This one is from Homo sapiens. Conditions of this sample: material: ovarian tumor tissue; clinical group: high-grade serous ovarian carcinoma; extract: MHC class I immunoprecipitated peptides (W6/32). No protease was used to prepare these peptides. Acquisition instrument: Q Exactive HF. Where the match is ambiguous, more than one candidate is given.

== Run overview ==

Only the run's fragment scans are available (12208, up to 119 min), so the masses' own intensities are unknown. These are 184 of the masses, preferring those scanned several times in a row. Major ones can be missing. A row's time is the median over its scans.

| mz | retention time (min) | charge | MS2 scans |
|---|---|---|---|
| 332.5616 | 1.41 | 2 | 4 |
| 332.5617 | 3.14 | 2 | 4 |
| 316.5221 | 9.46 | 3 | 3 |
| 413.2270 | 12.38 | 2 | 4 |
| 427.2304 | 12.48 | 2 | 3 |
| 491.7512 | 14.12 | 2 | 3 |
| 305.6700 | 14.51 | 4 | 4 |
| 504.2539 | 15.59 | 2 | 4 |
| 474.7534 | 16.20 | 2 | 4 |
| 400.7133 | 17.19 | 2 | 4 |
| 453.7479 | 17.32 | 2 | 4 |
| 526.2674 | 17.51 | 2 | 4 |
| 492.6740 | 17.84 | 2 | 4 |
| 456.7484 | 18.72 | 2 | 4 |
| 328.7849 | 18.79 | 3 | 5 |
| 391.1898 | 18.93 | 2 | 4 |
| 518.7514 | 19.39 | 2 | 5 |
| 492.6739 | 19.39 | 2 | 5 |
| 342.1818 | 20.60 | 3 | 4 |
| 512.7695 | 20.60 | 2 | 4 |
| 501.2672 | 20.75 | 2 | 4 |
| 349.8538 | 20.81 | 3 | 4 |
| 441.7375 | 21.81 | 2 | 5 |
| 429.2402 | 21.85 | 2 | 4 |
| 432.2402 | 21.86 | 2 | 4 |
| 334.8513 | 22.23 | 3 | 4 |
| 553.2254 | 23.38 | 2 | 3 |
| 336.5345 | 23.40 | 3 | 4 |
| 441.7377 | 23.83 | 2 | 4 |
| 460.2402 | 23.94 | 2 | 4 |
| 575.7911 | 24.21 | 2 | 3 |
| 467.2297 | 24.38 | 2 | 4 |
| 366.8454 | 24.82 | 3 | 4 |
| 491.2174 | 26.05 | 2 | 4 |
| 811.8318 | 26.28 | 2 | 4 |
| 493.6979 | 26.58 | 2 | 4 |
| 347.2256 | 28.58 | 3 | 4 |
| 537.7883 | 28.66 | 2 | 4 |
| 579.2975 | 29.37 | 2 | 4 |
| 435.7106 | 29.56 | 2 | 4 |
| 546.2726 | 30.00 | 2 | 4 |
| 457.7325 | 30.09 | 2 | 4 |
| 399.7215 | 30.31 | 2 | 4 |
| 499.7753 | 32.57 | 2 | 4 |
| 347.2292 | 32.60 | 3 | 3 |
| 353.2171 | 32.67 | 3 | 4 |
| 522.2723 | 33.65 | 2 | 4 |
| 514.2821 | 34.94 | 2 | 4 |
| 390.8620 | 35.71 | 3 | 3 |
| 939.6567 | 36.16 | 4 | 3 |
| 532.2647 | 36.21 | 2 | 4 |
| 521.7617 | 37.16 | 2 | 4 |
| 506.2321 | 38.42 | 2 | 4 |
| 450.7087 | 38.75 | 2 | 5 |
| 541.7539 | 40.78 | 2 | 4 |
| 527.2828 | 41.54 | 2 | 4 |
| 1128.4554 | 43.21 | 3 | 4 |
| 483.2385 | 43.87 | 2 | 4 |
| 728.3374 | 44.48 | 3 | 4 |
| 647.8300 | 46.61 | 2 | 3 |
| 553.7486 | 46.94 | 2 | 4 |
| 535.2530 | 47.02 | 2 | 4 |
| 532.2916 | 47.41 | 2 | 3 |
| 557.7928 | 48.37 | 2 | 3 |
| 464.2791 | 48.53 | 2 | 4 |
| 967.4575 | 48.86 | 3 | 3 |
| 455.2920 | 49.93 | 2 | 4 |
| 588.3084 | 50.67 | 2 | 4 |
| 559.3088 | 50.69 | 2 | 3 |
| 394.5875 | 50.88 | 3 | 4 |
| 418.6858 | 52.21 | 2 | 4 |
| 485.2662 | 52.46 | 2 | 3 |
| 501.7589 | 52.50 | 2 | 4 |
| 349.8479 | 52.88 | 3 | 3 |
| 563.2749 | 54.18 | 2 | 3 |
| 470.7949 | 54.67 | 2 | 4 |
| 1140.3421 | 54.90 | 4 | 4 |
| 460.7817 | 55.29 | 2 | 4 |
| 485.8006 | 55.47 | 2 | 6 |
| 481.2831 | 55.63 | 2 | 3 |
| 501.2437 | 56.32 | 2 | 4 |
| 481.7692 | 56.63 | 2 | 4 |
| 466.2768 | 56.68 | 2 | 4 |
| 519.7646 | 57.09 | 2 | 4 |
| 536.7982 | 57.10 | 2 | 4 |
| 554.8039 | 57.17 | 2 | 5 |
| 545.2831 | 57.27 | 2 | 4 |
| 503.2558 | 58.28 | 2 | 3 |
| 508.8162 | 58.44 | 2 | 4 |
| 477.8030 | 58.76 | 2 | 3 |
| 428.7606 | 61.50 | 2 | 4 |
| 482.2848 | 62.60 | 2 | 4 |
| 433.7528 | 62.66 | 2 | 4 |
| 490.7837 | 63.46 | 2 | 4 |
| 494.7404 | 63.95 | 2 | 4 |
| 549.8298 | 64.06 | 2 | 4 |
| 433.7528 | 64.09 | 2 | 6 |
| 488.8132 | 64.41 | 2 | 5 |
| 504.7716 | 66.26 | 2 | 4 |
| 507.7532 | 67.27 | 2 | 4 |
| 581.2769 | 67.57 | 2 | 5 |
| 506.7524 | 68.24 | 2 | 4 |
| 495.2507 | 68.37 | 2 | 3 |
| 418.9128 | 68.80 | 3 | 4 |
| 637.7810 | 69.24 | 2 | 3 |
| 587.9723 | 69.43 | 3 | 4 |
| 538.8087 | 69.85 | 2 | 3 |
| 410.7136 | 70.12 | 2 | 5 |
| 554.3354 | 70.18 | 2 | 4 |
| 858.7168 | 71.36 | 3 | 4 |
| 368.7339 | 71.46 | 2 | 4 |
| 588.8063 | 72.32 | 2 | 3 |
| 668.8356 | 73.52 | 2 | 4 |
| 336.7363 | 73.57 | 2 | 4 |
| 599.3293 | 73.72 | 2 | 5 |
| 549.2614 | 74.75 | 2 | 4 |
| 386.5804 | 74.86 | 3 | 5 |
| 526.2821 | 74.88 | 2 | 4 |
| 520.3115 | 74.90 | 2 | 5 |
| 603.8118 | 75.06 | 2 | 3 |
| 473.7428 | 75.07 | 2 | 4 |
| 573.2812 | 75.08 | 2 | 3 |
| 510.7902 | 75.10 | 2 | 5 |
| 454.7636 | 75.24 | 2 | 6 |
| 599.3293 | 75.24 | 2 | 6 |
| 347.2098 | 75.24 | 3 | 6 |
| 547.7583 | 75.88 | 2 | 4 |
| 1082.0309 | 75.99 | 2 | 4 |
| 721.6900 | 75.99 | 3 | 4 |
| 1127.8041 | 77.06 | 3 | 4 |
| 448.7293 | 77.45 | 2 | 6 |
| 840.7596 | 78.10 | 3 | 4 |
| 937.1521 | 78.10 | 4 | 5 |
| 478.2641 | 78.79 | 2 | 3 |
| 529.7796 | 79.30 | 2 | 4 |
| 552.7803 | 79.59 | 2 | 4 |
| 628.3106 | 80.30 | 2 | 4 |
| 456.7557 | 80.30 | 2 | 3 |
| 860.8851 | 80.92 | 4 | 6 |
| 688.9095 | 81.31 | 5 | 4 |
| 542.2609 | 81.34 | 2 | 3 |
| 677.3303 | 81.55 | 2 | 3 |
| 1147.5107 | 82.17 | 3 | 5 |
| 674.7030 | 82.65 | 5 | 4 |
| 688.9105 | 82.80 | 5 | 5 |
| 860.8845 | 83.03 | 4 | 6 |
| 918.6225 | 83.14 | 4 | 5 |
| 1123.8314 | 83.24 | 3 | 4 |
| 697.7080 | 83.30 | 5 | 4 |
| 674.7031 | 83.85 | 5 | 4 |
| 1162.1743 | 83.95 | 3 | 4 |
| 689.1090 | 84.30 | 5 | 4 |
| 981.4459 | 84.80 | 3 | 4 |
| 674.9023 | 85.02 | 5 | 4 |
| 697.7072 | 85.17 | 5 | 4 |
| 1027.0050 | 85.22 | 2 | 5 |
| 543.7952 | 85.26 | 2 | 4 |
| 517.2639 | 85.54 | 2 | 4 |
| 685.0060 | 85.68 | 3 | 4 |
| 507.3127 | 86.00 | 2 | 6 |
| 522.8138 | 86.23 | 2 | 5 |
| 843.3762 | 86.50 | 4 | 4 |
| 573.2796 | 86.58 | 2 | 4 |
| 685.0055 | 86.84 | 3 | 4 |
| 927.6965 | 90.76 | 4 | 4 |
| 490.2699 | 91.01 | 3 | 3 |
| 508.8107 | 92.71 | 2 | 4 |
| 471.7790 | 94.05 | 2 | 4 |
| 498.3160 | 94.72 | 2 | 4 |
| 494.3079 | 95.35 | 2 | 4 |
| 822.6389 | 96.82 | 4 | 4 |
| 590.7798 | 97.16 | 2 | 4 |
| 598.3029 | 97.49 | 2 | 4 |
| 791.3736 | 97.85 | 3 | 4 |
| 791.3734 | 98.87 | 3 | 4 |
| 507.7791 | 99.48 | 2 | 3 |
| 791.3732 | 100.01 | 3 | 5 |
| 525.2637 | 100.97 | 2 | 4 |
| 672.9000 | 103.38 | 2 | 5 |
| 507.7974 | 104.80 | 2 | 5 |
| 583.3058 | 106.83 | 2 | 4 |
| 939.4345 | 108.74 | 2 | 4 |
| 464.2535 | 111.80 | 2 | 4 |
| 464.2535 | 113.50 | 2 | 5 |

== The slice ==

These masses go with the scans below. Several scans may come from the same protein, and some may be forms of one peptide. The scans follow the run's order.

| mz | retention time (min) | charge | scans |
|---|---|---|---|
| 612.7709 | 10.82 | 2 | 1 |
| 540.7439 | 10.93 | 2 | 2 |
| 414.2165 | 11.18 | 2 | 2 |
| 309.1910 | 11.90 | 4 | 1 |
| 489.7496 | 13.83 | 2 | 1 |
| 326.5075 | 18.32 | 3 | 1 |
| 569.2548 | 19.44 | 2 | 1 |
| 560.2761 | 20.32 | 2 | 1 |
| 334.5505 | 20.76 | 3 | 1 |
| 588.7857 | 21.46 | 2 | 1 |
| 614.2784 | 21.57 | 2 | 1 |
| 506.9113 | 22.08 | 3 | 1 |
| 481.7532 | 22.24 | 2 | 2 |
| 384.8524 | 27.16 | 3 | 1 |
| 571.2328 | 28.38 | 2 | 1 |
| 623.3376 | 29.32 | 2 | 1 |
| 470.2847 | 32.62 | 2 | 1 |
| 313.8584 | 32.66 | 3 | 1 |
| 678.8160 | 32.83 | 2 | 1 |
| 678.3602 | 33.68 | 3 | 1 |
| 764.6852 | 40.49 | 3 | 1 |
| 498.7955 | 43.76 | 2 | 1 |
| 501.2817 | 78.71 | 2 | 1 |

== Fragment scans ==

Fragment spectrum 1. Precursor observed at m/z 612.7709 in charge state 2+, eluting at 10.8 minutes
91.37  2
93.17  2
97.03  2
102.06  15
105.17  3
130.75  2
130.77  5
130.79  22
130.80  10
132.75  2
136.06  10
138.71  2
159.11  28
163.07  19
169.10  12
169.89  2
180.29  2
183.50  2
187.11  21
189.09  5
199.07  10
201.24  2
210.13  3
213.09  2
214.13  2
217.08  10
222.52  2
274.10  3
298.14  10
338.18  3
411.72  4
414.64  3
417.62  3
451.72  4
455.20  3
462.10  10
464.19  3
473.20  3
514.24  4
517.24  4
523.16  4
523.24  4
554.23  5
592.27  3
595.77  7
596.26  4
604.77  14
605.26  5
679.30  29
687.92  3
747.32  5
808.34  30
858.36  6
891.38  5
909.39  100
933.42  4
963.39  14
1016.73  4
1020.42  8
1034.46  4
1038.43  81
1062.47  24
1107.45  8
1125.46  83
ID: VSETESRGSESG
Certainty: 0.99
From: Fibrinogen alpha chain (FGA, P02671)
Fragment matches: E immonium at 102.06, a2 at 159.11, y2 at 163.07, b2-H2O at 169.10, b2 at 187.11, internal SE-CO at 189.09, internal SE-H2O at 199.07, internal SE at 217.08, y3-H2O at 274.10, b3-H2O at 298.14, y9^2 at 455.20, y11-H2O^2 at 554.23, y6 at 592.27, y7 at 679.30, y8 at 808.34, y9-H2O at 891.38, y9 at 909.39, b9 at 933.42, y10-H2O at 1020.42, y10 at 1038.43, b10 at 1062.47, y11-H2O at 1107.45, y11 at 1125.46

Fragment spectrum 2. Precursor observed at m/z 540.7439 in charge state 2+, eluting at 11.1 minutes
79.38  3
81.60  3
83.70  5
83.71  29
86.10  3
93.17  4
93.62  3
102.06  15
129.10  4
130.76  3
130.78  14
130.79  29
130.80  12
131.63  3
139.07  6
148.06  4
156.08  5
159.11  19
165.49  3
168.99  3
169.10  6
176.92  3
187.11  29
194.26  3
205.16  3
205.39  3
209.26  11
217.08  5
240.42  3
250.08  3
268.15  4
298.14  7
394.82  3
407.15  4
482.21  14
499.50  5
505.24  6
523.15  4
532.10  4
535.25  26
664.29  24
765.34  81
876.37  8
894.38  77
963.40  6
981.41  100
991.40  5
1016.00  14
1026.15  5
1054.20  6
Against scan 1, this peptide measures about 144.05 Da lighter. The peaks in common include that scan's b2. Moved by the same mass: scan 1's y7 to 535.25 (y5 here), y8 to 664.29 (y6 here), y9 to 765.34 (y7 here), y10 to 894.38 (y8 here), y11 to 981.41 (y9 here).
ID: VSETESRGSE
Certainty: 0.99
From: Fibrinogen alpha chain (FGA, P02671)
Fragment matches: E immonium at 102.06, y1 at 148.06, a2 at 159.11, b2-H2O at 169.10, b2 at 187.11, y2-H2O at 217.08, b3-H2O at 298.14, y9-H2O^2 at 482.21, y5 at 535.25, y6 at 664.29, y7 at 765.34, y8-H2O at 876.37, y8 at 894.38, y9-H2O at 963.40, y9 at 981.41

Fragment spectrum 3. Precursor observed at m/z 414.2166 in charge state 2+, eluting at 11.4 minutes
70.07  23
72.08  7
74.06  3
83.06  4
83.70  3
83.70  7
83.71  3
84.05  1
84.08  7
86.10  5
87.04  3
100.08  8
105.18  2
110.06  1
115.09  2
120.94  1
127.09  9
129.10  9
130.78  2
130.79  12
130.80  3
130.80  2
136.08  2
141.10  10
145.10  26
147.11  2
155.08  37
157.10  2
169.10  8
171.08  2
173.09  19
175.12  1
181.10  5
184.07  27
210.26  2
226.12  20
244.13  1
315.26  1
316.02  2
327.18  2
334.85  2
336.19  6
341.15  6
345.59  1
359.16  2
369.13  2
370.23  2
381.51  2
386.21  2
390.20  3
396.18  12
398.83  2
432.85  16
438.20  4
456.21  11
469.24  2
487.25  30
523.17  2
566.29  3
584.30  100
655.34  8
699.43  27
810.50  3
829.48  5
ID: ATAPPGADK
Certainty: 0.99
From: Mediator of RNA polymerase II transcription subunit 19 (MED19, A0JLT2)
Fragment matches: P immonium at 70.07, T immonium at 74.06, K-NH3 immonium at 84.08, y1-H2O at 129.10, internal AP-CO at 141.10, a2 at 145.10, y1 at 147.11, b2-H2O at 155.08, internal AP at 169.10, b2 at 173.09, b3-H2O at 226.12, b3 at 244.13, internal PGAD at 341.15, y4 at 390.20, internal PPGAD at 438.20, y5-H2O at 469.24, y5 at 487.25, b7 at 566.29, y6 at 584.30, y7 at 655.34

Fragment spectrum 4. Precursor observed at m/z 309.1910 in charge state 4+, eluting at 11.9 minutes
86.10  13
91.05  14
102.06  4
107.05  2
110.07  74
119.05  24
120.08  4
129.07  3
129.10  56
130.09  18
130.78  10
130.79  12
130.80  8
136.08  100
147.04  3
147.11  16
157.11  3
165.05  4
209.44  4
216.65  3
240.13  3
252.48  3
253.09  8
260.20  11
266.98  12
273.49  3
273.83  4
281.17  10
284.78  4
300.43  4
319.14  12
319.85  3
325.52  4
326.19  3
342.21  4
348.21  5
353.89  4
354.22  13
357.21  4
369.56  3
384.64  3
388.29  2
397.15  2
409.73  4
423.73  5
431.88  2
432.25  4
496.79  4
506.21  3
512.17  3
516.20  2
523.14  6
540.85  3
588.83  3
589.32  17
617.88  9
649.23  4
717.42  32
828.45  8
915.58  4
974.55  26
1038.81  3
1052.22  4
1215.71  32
ID: RRFEKEKLK
Certainty: 0.99
From: Integrin beta-2 (ITGB2, P05107)
Fragment matches: L/I immonium at 86.10, E immonium at 102.06, F immonium at 120.08, y1-H2O at 129.10, y1-NH3 at 130.09, y1 at 147.11, b2^2 at 157.11, y2 at 260.20, b7^3 at 325.52, y3 at 388.29, b6^2 at 423.73, b4 at 589.32, b5 at 717.42, b6-H2O at 828.45, b7 at 974.55

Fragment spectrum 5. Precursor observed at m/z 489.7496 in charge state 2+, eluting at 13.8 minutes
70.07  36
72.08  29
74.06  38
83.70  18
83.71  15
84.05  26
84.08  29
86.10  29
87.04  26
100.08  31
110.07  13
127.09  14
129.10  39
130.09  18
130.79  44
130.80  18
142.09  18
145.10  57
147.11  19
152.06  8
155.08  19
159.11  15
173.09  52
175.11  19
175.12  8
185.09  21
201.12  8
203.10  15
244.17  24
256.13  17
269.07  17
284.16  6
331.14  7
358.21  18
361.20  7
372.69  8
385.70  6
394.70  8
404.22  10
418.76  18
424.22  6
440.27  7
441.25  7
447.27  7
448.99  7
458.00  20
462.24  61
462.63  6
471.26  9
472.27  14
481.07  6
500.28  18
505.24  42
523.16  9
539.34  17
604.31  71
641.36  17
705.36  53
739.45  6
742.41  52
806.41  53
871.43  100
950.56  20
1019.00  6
ID: ATTTVM[+15.9949]NPK
Certainty: 0.99
From: Integrin beta-2 (ITGB2, P05107)
Fragment matches: P immonium at 70.07, V immonium at 72.08, T immonium at 74.06, K-NH3 immonium at 84.08, y1-H2O at 129.10, y1-NH3 at 130.09, a2 at 145.10, y1 at 147.11, b2-H2O at 155.08, b2 at 173.09, y2 at 244.17, b3-H2O at 256.13, y3 at 358.21, y7-H2O^2 at 394.70, y4-CH4SO at 441.25, y4 at 505.24, y5 at 604.31, y6-CH4SO at 641.36, y6 at 705.36, y7-CH4SO at 742.41, y7 at 806.41

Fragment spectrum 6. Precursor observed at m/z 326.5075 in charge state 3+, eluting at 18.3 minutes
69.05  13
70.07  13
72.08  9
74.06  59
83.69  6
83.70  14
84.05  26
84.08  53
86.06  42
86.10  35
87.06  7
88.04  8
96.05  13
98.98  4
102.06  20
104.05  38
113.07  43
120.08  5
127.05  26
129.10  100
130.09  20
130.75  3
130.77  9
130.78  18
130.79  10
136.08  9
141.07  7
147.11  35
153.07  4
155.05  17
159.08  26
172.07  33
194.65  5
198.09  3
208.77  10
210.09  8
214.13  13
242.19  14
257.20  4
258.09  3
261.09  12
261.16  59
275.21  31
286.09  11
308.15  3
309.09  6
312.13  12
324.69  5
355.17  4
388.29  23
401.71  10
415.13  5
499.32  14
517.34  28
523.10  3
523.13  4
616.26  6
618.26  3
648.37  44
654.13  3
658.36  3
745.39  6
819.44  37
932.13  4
ID: GTGNMEIKK
Certainty: 0.99
From: Protein mono-ADP-ribosyltransferase PARP9 (PARP9, Q8IXQ6)
Fragment matches: y1^2 at 74.06, E-H2O immonium at 84.05, K-NH3 immonium at 84.08, L/I immonium at 86.10, N immonium at 87.06, E immonium at 102.06, M immonium at 104.05, y1-H2O at 129.10, y1-NH3 at 130.09, b2-H2O at 141.07, y1 at 147.11, b2 at 159.08, y3^2 at 194.65, b3-H2O at 198.09, y2-H2O at 257.20, y2 at 275.21, b4-H2O at 312.13, y5^2 at 324.69, y3 at 388.29, y7-NH3^2 at 401.71, y4-H2O at 499.32, y4 at 517.34, y5 at 648.37, y6-NH3 at 745.39, y7 at 819.44

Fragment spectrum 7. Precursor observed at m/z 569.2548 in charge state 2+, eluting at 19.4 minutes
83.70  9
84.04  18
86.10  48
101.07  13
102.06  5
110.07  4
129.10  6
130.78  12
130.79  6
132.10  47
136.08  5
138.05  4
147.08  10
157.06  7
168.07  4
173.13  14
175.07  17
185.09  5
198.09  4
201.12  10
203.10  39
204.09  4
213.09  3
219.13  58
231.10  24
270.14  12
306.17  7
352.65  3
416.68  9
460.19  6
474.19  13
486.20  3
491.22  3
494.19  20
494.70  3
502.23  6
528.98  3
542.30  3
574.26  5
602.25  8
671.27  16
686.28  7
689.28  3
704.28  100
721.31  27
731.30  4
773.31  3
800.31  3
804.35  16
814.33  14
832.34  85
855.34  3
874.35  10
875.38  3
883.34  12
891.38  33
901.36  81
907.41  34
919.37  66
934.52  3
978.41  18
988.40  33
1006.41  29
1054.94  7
ID: TEDRSDQSSL
Certainty: 0.99
From: 3'-5' RNA helicase YTHDC2 (YTHDC2, Q9H6S0)
Fragment matches: E-H2O immonium at 84.04, L/I immonium at 86.10, Q immonium at 101.07, E immonium at 102.06, y1 at 132.10, internal SS-CO at 147.08, internal SS-H2O at 157.06, internal SS at 175.07, y2-H2O at 201.12, a2 at 203.10, b2-H2O at 213.09, y2 at 219.13, b2 at 231.10, y3 at 306.17, b6^2 at 352.65, b7^2 at 416.68, b8^2 at 460.19, internal DRSD at 474.19, b9-H2O^2 at 494.70, b4 at 502.23, b6-H2O at 686.28, b6 at 704.28, a7 at 804.35, b7-H2O at 814.33, b7 at 832.34, a8 at 891.38, b8-H2O at 901.36, y8 at 907.41, b8 at 919.37, a9 at 978.41, b9-H2O at 988.40, b9 at 1006.41

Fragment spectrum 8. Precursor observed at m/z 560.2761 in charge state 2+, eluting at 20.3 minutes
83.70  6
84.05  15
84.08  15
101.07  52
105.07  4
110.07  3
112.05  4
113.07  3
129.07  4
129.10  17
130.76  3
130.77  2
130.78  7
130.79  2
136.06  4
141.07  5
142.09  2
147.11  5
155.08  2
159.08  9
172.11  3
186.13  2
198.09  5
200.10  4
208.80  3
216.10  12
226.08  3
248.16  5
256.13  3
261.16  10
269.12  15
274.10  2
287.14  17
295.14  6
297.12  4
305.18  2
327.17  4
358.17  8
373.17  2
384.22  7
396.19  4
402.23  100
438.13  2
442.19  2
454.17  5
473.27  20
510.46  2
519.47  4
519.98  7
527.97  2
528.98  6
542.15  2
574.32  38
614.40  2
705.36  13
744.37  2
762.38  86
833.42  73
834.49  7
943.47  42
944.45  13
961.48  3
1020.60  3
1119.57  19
ID: ASQAGMTAPGTK
Certainty: 0.99
From: Calponin-1 (CNN1, P51911)
Fragment matches: Q-NH3 immonium at 84.05, K-NH3 immonium at 84.08, Q immonium at 101.07, internal AG at 129.07, y1-H2O at 129.10, b2-H2O at 141.07, y1 at 147.11, internal PG at 155.08, b2 at 159.08, internal QA-CO at 172.11, internal SQ-H2O at 198.09, internal QA at 200.10, internal SQ at 216.10, y2 at 248.16, internal PGT at 256.13, b3-H2O at 269.12, b3 at 287.14, y3 at 305.18, internal TAPG at 327.17, b4 at 358.17, y4-H2O at 384.22, y4 at 402.23, y5 at 473.27, y6 at 574.32, y7 at 705.36, y8-H2O at 744.37, y8 at 762.38, y9 at 833.42, y10-H2O at 943.47, y10-NH3 at 944.45, y10 at 961.48

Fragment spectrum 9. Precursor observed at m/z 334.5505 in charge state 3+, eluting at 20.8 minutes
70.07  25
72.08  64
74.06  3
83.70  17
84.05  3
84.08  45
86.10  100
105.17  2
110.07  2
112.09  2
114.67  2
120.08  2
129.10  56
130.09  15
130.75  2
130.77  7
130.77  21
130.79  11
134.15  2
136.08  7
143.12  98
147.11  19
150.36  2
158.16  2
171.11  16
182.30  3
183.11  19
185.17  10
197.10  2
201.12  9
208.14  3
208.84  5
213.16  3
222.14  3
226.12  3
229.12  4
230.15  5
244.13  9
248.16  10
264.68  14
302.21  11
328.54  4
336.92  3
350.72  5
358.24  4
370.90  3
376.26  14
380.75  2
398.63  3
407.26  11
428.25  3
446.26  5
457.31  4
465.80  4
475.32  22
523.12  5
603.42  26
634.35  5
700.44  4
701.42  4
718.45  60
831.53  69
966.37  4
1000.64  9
ID: AVLDKVKTK
Certainty: 0.99
From: Phosphatidylinositol 4,5-bisphosphate 3-kinase catalytic subunit beta isoform (PIK3CB, P42338)
Fragment matches: V immonium at 72.08, y1^2 at 74.06, K-NH3 immonium at 84.08, L/I immonium at 86.10, y1-H2O at 129.10, y1-NH3 at 130.09, a2 at 143.12, y1 at 147.11, b2 at 171.11, internal VL-CO at 185.17, internal LD-CO at 201.12, internal VL at 213.16, internal LD at 229.12, y2-H2O at 230.15, internal DK at 244.13, y2 at 248.16, y5^2 at 302.21, y6-H2O^2 at 350.72, y3-H2O at 358.24, y3 at 376.26, y7-H2O^2 at 407.26, y4-H2O at 457.31, y8^2 at 465.80, y4 at 475.32, y5 at 603.42, y6-H2O at 700.44, y6-NH3 at 701.42, y6 at 718.45, y7 at 831.53

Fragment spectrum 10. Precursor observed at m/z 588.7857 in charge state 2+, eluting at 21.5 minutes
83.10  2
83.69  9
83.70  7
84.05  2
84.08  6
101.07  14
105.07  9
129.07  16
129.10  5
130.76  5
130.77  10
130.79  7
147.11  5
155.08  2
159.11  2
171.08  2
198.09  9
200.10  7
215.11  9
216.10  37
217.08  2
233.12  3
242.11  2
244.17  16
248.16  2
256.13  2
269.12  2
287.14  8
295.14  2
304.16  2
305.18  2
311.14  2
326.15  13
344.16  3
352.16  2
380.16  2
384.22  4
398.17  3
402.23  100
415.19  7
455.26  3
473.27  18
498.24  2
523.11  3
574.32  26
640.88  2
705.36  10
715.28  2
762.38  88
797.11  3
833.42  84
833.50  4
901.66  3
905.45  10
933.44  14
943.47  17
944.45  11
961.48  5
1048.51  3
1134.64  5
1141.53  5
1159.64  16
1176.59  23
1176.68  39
Compared with scan 8, this peptide measures about 57.02 Da heavier. The peaks in common include that scan's y3, y4, y5, y6, y7, y8, y9 and y10. Moved by the same mass: that scan's b2 to 216.10 (b3 here), b3 to 344.16 (b4 here), b4 to 415.19 (b5 here).
ID: GASQAGMTAPGTK
Certainty: 0.99
From: Calponin-1 (CNN1, P51911)
Fragment matches: Q-NH3 immonium at 84.05, K-NH3 immonium at 84.08, a2 at 101.07, b2 at 129.07, y1-H2O at 129.10, y1 at 147.11, internal PG at 155.08, b3-H2O at 198.09, internal QA at 200.10, b3 at 216.10, y2 at 248.16, internal PGT at 256.13, internal ASQ-H2O at 269.12, internal ASQ at 287.14, y3 at 305.18, b4-H2O at 326.15, b4 at 344.16, y4-H2O at 384.22, b5-NH3 at 398.17, y4 at 402.23, b5 at 415.19, y5-H2O at 455.26, y5 at 473.27, y6 at 574.32, y7 at 705.36, y8 at 762.38, y9 at 833.42, y10-H2O at 943.47, y10-NH3 at 944.45, y10 at 961.48, y11 at 1048.51

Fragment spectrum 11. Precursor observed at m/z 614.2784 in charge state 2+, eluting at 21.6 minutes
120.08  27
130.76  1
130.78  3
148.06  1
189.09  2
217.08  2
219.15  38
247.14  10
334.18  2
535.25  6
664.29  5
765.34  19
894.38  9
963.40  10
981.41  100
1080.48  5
Compared with scan 2, this peptide measures about 147.07 Da heavier. Shared peaks include scan 2's y1, y5, y6, y7, y8 and y9. Shifted by that mass: that scan's b2 to 334.18 (b3 here).
ID: FVSETESRGSE
Certainty: 0.99
From: Fibrinogen alpha chain (FGA, P02671)
Fragment matches: F immonium at 120.08, y1 at 148.06, y2-H2O at 217.08, a2 at 219.15, b2 at 247.14, b3 at 334.18, y5 at 535.25, y6 at 664.29, y7 at 765.34, y8 at 894.38, y9-H2O at 963.40, y9 at 981.41

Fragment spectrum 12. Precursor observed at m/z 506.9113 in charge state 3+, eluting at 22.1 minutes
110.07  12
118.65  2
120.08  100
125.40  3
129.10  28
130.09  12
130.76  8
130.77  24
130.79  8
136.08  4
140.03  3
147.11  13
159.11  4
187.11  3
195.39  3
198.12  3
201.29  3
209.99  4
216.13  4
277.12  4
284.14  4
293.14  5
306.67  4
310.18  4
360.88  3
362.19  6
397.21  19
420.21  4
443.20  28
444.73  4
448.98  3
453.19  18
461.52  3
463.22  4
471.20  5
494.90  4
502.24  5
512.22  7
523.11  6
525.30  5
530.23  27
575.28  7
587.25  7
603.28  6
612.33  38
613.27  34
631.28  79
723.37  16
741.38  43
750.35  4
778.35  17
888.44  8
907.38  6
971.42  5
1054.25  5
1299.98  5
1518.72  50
ID: NRGDSTFESKSYK
Certainty: 0.99
From: Fibrinogen alpha chain (FGA, P02671)
Fragment matches: F immonium at 120.08, y1-H2O at 129.10, y1-NH3 at 130.09, Y immonium at 136.08, y1 at 147.11, internal SK-H2O at 198.12, internal SK at 216.13, internal FE at 277.12, y5^2 at 306.67, y2 at 310.18, y6-H2O^2 at 362.19, y3 at 397.21, b4 at 443.20, y7^2 at 444.73, a5 at 502.24, b5-H2O at 512.22, y4 at 525.30, b5 at 530.23, a6 at 603.28, y5 at 612.33, b6-H2O at 613.27, b6 at 631.28, y6-H2O at 723.37, y6 at 741.38, a7 at 750.35, b7 at 778.35, y7 at 888.44, b8 at 907.38, parent at 1518.72

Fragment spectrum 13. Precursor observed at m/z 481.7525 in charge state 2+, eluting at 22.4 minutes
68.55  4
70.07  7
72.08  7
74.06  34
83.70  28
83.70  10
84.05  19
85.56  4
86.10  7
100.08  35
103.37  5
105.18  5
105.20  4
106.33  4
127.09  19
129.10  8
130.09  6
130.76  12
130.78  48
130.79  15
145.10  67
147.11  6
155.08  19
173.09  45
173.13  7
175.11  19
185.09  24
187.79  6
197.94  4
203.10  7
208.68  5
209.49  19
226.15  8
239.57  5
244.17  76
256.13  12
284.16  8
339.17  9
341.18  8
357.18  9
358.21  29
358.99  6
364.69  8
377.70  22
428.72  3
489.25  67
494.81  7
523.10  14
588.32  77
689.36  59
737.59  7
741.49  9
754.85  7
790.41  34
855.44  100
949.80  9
Against scan 5, this peptide measures about 15.99 Da lighter. Shared peaks include that scan's b2, y1, y2 and y3. Shifted by that mass: scan 5's y4 to 489.25, y5 to 588.32, y6 to 689.36, y7 to 790.41.
ID: ATTTVMNPK
Certainty: 0.99
From: Integrin beta-2 (ITGB2, P05107)
Fragment matches: P immonium at 70.07, V immonium at 72.08, T immonium at 74.06, y1-H2O at 129.10, y1-NH3 at 130.09, a2 at 145.10, y1 at 147.11, b2-H2O at 155.08, b2 at 173.09, internal TT-CO at 175.11, internal TT-H2O at 185.09, internal TT at 203.10, y2-H2O at 226.15, y2 at 244.17, b3-H2O at 256.13, y3-NH3 at 341.18, b4-H2O at 357.18, y3 at 358.21, y4 at 489.25, y5 at 588.32, y6 at 689.36, y7 at 790.41

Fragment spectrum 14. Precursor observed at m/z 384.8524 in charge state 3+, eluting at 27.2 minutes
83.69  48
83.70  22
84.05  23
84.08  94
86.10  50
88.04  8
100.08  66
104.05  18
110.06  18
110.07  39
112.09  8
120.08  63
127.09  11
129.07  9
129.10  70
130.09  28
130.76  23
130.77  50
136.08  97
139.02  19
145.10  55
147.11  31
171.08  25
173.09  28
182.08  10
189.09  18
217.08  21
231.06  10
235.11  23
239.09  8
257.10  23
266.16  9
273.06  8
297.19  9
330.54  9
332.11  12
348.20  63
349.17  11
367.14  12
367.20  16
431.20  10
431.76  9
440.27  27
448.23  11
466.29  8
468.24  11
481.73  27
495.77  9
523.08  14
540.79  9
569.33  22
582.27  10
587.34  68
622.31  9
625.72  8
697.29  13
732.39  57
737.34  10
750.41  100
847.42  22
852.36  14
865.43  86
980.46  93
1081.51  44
ID: ATDDYFRHK
Certainty: 0.99
From: Phospholipid-transporting ATPase ID (ATP8B2, P98198) (or a close relative)
Fragment matches: K-NH3 immonium at 84.08, D immonium at 88.04, H immonium at 110.07, R-NH3 immonium at 112.09, F immonium at 120.08, y1-H2O at 129.10, y1-NH3 at 130.09, Y immonium at 136.08, a2 at 145.10, y1 at 147.11, b2 at 173.09, internal TD-CO at 189.09, internal TD at 217.08, internal DD at 231.06, y2-H2O at 266.16, internal TDD at 332.11, y3 at 440.27, y7-H2O^2 at 481.73, y4-H2O at 569.33, internal DYFR at 582.27, y4 at 587.34, y5 at 750.41, y6-H2O at 847.42, b7-NH3 at 852.36, y6 at 865.43, y7 at 980.46, y8 at 1081.51

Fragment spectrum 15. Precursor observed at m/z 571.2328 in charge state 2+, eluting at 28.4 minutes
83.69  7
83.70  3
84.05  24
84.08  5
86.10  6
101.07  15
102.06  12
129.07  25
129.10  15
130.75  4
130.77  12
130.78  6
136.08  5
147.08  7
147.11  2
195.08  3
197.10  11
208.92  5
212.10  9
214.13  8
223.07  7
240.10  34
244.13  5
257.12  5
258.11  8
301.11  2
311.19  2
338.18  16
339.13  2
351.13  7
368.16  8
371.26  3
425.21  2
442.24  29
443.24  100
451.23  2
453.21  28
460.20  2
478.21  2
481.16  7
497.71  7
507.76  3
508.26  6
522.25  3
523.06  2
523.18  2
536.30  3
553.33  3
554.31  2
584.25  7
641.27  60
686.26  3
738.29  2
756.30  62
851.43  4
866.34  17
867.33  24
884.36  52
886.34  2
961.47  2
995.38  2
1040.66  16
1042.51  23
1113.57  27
ID: EQQDGMDRY
Certainty: 0.99
From: Integrin beta-2 (ITGB2, P05107)
Fragment matches: E-H2O immonium at 84.05, Q immonium at 101.07, a1 at 102.06, Y immonium at 136.08, b2-H2O at 240.10, internal QQ at 257.12, b2 at 258.11, internal QDG at 301.11, y2 at 338.18, b3-H2O at 368.16, y3 at 453.21, internal GMDR at 460.20, y8-H2O^2 at 497.71, y4 at 584.25, y5 at 641.27, y6-H2O at 738.29, y6 at 756.30, y7-H2O at 866.34, y7-NH3 at 867.33, y7 at 884.36, y8-NH3 at 995.38

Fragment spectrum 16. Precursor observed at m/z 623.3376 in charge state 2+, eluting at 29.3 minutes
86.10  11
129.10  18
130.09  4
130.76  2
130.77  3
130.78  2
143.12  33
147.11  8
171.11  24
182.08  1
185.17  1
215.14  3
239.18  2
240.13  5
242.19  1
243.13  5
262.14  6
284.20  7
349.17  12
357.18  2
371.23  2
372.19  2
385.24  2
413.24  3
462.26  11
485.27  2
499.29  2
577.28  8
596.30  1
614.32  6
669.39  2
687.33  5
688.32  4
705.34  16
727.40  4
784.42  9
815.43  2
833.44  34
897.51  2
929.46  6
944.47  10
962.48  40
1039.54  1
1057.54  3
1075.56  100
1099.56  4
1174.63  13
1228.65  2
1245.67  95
ID: AVLEKQDISDK
Certainty: 0.99
From: Calcium-binding protein 39 (CAB39, Q9Y376)
Fragment matches: L/I immonium at 86.10, y1-H2O at 129.10, y1-NH3 at 130.09, a2 at 143.12, y1 at 147.11, b2 at 171.11, internal LE-CO at 215.14, internal LE at 243.13, y2 at 262.14, b3 at 284.20, y3 at 349.17, internal QDI at 357.18, internal LEK at 371.23, internal KQD at 372.19, a4 at 385.24, b4 at 413.24, y4 at 462.26, internal KQDI at 485.27, internal LEKQ at 499.29, y5 at 577.28, b6 at 669.39, y6-H2O at 687.33, y6-NH3 at 688.32, y6 at 705.34, b7 at 784.42, y7-H2O at 815.43, y7 at 833.44, b8 at 897.51, y8-H2O at 944.47, y8 at 962.48, y9-H2O at 1057.54, y9 at 1075.56, b10 at 1099.56, y10 at 1174.63, parent at 1245.67

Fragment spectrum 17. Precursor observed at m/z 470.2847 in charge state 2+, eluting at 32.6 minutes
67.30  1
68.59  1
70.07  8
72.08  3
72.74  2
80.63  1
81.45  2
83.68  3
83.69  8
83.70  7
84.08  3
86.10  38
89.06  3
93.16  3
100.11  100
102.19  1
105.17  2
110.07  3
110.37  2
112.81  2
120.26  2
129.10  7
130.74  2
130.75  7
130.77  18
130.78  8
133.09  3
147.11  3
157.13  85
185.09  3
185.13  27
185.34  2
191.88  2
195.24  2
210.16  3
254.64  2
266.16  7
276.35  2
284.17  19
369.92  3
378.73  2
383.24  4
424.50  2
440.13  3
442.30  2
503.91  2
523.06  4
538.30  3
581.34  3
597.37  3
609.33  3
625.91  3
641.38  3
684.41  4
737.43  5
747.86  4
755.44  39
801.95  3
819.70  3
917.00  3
ID: AIASTLVHK
Certainty: 0.99
From: Poly(A) polymerase alpha (PAPOLA, P51003)
Fragment matches: V immonium at 72.08, K-NH3 immonium at 84.08, L/I immonium at 86.10, H immonium at 110.07, y1-H2O at 129.10, y1 at 147.11, a2 at 157.13, b2 at 185.13, y2-H2O at 266.16, y2 at 284.17, y3 at 383.24, y5 at 597.37, y6 at 684.41, y7-H2O at 737.43, y7 at 755.44

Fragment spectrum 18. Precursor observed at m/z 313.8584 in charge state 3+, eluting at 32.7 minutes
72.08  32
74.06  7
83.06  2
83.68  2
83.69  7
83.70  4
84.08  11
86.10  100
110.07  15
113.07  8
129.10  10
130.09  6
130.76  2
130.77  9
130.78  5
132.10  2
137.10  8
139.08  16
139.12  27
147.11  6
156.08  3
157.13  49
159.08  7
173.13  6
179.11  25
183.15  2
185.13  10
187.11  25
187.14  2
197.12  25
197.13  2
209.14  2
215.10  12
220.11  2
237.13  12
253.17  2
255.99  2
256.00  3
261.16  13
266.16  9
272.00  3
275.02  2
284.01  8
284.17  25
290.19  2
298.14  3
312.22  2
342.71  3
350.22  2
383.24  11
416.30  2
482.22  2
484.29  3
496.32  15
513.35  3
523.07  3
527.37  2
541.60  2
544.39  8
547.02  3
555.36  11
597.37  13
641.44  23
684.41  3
The same neutral mass as scan 17, in a different charge state and at about the same time. The peaks in common include that scan's b2, y1, y2, y3, y5 and y6.
ID: AIASTLVHK
Certainty: 0.99
From: Poly(A) polymerase alpha (PAPOLA, P51003)
Fragment matches: V immonium at 72.08, y1^2 at 74.06, K-NH3 immonium at 84.08, L/I immonium at 86.10, H immonium at 110.07, y1-H2O at 129.10, y1-NH3 at 130.09, y1 at 147.11, a2 at 157.13, internal AS at 159.08, b2 at 185.13, internal VH-CO at 209.14, internal VH at 237.13, y2-H2O at 266.16, y2 at 284.17, y5-H2O^2 at 290.19, y6^2 at 342.71, internal LVH at 350.22, y3 at 383.24, y4 at 496.32, y5 at 597.37, y6 at 684.41

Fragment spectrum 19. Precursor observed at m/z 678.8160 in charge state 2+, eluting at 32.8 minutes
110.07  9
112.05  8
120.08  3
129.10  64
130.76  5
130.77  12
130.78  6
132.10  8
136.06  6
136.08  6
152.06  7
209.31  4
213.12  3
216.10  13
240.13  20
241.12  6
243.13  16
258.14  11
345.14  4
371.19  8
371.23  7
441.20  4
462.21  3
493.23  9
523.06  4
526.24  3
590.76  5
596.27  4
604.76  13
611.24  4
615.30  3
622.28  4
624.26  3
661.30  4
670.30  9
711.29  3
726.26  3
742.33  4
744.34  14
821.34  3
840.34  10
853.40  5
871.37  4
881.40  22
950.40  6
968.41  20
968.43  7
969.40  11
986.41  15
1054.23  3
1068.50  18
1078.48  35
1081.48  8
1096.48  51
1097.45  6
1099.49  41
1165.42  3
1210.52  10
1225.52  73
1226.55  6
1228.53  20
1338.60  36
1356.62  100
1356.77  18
ID: KELDEEHSQEL
Certainty: 0.99
From: STE20-like serine/threonine-protein kinase (SLK, Q9H2G2)
Fragment matches: H immonium at 110.07, y1 at 132.10, internal SQ at 216.10, b2-H2O at 240.13, b2-NH3 at 241.12, y2-H2O at 243.13, b2 at 258.14, internal SQE at 345.14, y3-H2O at 371.19, b3 at 371.23, b7^2 at 441.20, y5-NH3 at 596.27, b10-NH3^2 at 604.76, b5 at 615.30, parent-NH3^2 at 670.30, y6 at 742.33, b6 at 744.34, a7 at 853.40, y7 at 871.37, b7 at 881.40, b8 at 968.43, y8 at 986.41, a9 at 1068.50, b9-H2O at 1078.48, y9-H2O at 1081.48, b9 at 1096.48, y9 at 1099.49, y10-H2O at 1210.52, b10 at 1225.52, y10 at 1228.53, parent at 1356.62

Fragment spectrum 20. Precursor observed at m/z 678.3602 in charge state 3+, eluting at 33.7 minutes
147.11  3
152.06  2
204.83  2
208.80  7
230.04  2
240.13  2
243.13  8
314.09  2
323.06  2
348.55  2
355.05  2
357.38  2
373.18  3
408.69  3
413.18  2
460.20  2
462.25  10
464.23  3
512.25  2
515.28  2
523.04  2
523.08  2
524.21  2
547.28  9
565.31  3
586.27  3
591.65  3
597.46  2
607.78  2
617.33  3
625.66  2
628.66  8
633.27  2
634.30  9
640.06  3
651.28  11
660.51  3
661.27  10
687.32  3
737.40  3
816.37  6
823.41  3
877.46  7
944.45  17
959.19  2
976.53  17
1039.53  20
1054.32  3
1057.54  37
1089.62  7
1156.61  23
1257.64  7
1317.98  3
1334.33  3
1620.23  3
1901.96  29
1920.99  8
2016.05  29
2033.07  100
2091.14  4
ID: REYHTEKLVTSKGDKEL
Certainty: 0.99
From: Fibrinogen alpha chain (FGA, P02671)
Fragment matches: y2-H2O at 243.13, b6^2 at 408.69, b4 at 586.27, b5 at 687.32, b6 at 816.37, y8 at 877.46, b7 at 944.45, y9 at 976.53, b8-H2O at 1039.53, b8 at 1057.54, y10 at 1089.62, b9 at 1156.61, b10 at 1257.64, b16 at 1901.96, parent at 2033.07

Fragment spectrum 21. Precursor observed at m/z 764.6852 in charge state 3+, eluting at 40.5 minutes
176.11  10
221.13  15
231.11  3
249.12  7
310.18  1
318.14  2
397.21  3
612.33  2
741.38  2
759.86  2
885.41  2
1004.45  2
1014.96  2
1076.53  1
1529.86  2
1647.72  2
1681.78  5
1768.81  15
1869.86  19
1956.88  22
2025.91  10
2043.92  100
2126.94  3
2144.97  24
Against scan 12, the neutral mass is about 773.32 Da heavier. Recurring here: scan 12's y2, y3, y5 and y6.
ID: FTSSTSYNRGDSTFESKSYK
Certainty: 0.99
From: Fibrinogen alpha chain (FGA, P02671)
Fragment matches: a2 at 221.13, b2-H2O at 231.11, b2 at 249.12, y2 at 310.18, b3-H2O at 318.14, y3 at 397.21, y5 at 612.33, y6 at 741.38, y13^2 at 759.86, y9 at 1076.53, y14 at 1681.78, y15 at 1768.81, y16 at 1869.86, y17 at 1956.88, y18-H2O at 2025.91, y18 at 2043.92, y19-H2O at 2126.94, y19 at 2144.97

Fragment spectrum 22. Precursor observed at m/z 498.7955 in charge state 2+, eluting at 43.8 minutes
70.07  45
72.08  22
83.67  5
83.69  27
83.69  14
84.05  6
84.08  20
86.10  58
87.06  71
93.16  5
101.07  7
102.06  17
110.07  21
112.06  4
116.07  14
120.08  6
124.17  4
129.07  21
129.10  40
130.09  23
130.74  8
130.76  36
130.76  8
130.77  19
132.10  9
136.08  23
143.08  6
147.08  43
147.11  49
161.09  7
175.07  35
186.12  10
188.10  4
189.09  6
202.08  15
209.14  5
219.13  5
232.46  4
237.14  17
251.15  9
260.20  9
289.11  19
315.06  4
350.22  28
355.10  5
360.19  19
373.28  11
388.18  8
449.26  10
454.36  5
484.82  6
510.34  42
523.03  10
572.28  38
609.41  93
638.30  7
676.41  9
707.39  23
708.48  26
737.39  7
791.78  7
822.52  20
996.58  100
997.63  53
ID: SSNVVHLIK
Certainty: 0.99
From: Integrin beta-2 (ITGB2, P05107)
Fragment matches: V immonium at 72.08, K-NH3 immonium at 84.08, L/I immonium at 86.10, N immonium at 87.06, H immonium at 110.07, y1-H2O at 129.10, y1-NH3 at 130.09, a2 at 147.08, y1 at 147.11, b2 at 175.07, y2 at 260.20, b3 at 289.11, internal VHL at 350.22, a4 at 360.19, y3 at 373.28, b4 at 388.18, y4 at 510.34, y5 at 609.41, y6 at 708.48, b7 at 737.39, y7 at 822.52, parent at 996.58

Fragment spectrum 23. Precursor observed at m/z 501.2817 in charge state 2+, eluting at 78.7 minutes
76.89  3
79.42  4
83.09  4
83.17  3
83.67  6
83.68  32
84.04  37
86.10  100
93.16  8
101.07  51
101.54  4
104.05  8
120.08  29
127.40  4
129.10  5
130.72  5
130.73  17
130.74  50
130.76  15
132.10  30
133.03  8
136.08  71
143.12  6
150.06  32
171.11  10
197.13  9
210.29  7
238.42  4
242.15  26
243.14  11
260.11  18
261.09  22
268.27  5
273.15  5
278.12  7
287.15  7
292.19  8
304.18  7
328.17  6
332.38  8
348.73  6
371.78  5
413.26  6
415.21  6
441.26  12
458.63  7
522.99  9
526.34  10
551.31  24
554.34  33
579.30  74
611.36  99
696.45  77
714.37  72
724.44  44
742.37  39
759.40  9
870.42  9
ID: GRNIIGLQM
Certainty: 0.99
From: Calponin-1 (CNN1, P51911)
Fragment matches: Q-NH3 immonium at 84.04, L/I immonium at 86.10, Q immonium at 101.07, M immonium at 104.05, y1 at 150.06, y2-H2O at 260.11, y2-NH3 at 261.09, y2 at 278.12, b3 at 328.17, a4 at 413.26, b4 at 441.26, a5 at 526.34, b5 at 554.34, b6 at 611.36, a7 at 696.45, b7 at 724.44

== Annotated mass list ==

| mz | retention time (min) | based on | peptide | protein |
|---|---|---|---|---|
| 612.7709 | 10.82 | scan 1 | VSETESRGSESG | FGA |
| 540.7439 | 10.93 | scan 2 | VSETESRGSE | FGA |
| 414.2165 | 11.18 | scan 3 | ATAPPGADK | MED19 |
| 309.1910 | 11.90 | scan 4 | RRFEKEKLK | ITGB2 |
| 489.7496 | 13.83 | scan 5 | ATTTVM[+15.9949]NPK | ITGB2 |
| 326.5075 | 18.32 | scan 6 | GTGNMEIKK | PARP9 |
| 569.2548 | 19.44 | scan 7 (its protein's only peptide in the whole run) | TEDRSDQSSL | YTHDC2 (rests on one peptide) |
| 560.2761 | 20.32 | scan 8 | ASQAGMTAPGTK | CNN1 |
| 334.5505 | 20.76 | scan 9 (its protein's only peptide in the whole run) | AVLDKVKTK | PIK3CB (rests on one peptide) |
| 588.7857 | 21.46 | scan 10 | GASQAGMTAPGTK | CNN1 |
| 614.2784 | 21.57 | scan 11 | FVSETESRGSE | FGA |
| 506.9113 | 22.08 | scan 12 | NRGDSTFESKSYK | FGA |
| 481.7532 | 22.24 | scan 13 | ATTTVMNPK | ITGB2 |
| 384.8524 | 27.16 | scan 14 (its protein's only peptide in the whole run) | ATDDYFRHK | ATP8B2 (or a close relative) (rests on one peptide) |
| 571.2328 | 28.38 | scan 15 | EQQDGMDRY | ITGB2 |
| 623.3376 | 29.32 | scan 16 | AVLEKQDISDK | CAB39 |
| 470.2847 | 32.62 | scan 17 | AIASTLVHK | PAPOLA |
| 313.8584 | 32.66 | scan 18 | AIASTLVHK | PAPOLA |
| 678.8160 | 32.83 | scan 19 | KELDEEHSQEL | SLK |
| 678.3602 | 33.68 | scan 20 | REYHTEKLVTSKGDKEL | FGA |
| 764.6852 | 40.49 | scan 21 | FTSSTSYNRGDSTFESKSYK | FGA |
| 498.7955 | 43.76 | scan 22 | SSNVVHLIK | ITGB2 |
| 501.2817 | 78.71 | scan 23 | GRNIIGLQM | CNN1 |

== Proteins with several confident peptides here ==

- Scans 1, 2, 11, 12, 20 and 21: 6 peptides of Fibrinogen alpha chain (FGA, P02671). These scans cover residues 426-442, 540-552 and 583-602 of its 866 residues.
- Scans 4, 5, 13, 15 and 22: 4 peptides of Integrin beta-2 (ITGB2, P05107). These scans cover residues 349-357, 677-685, 736-744 and 757-765 of its 769 residues.
- Scans 8, 10 and 23: 3 peptides of Calponin-1 (CNN1, P51911). These scans cover residues 160-168 and 213-225 of its 297 residues.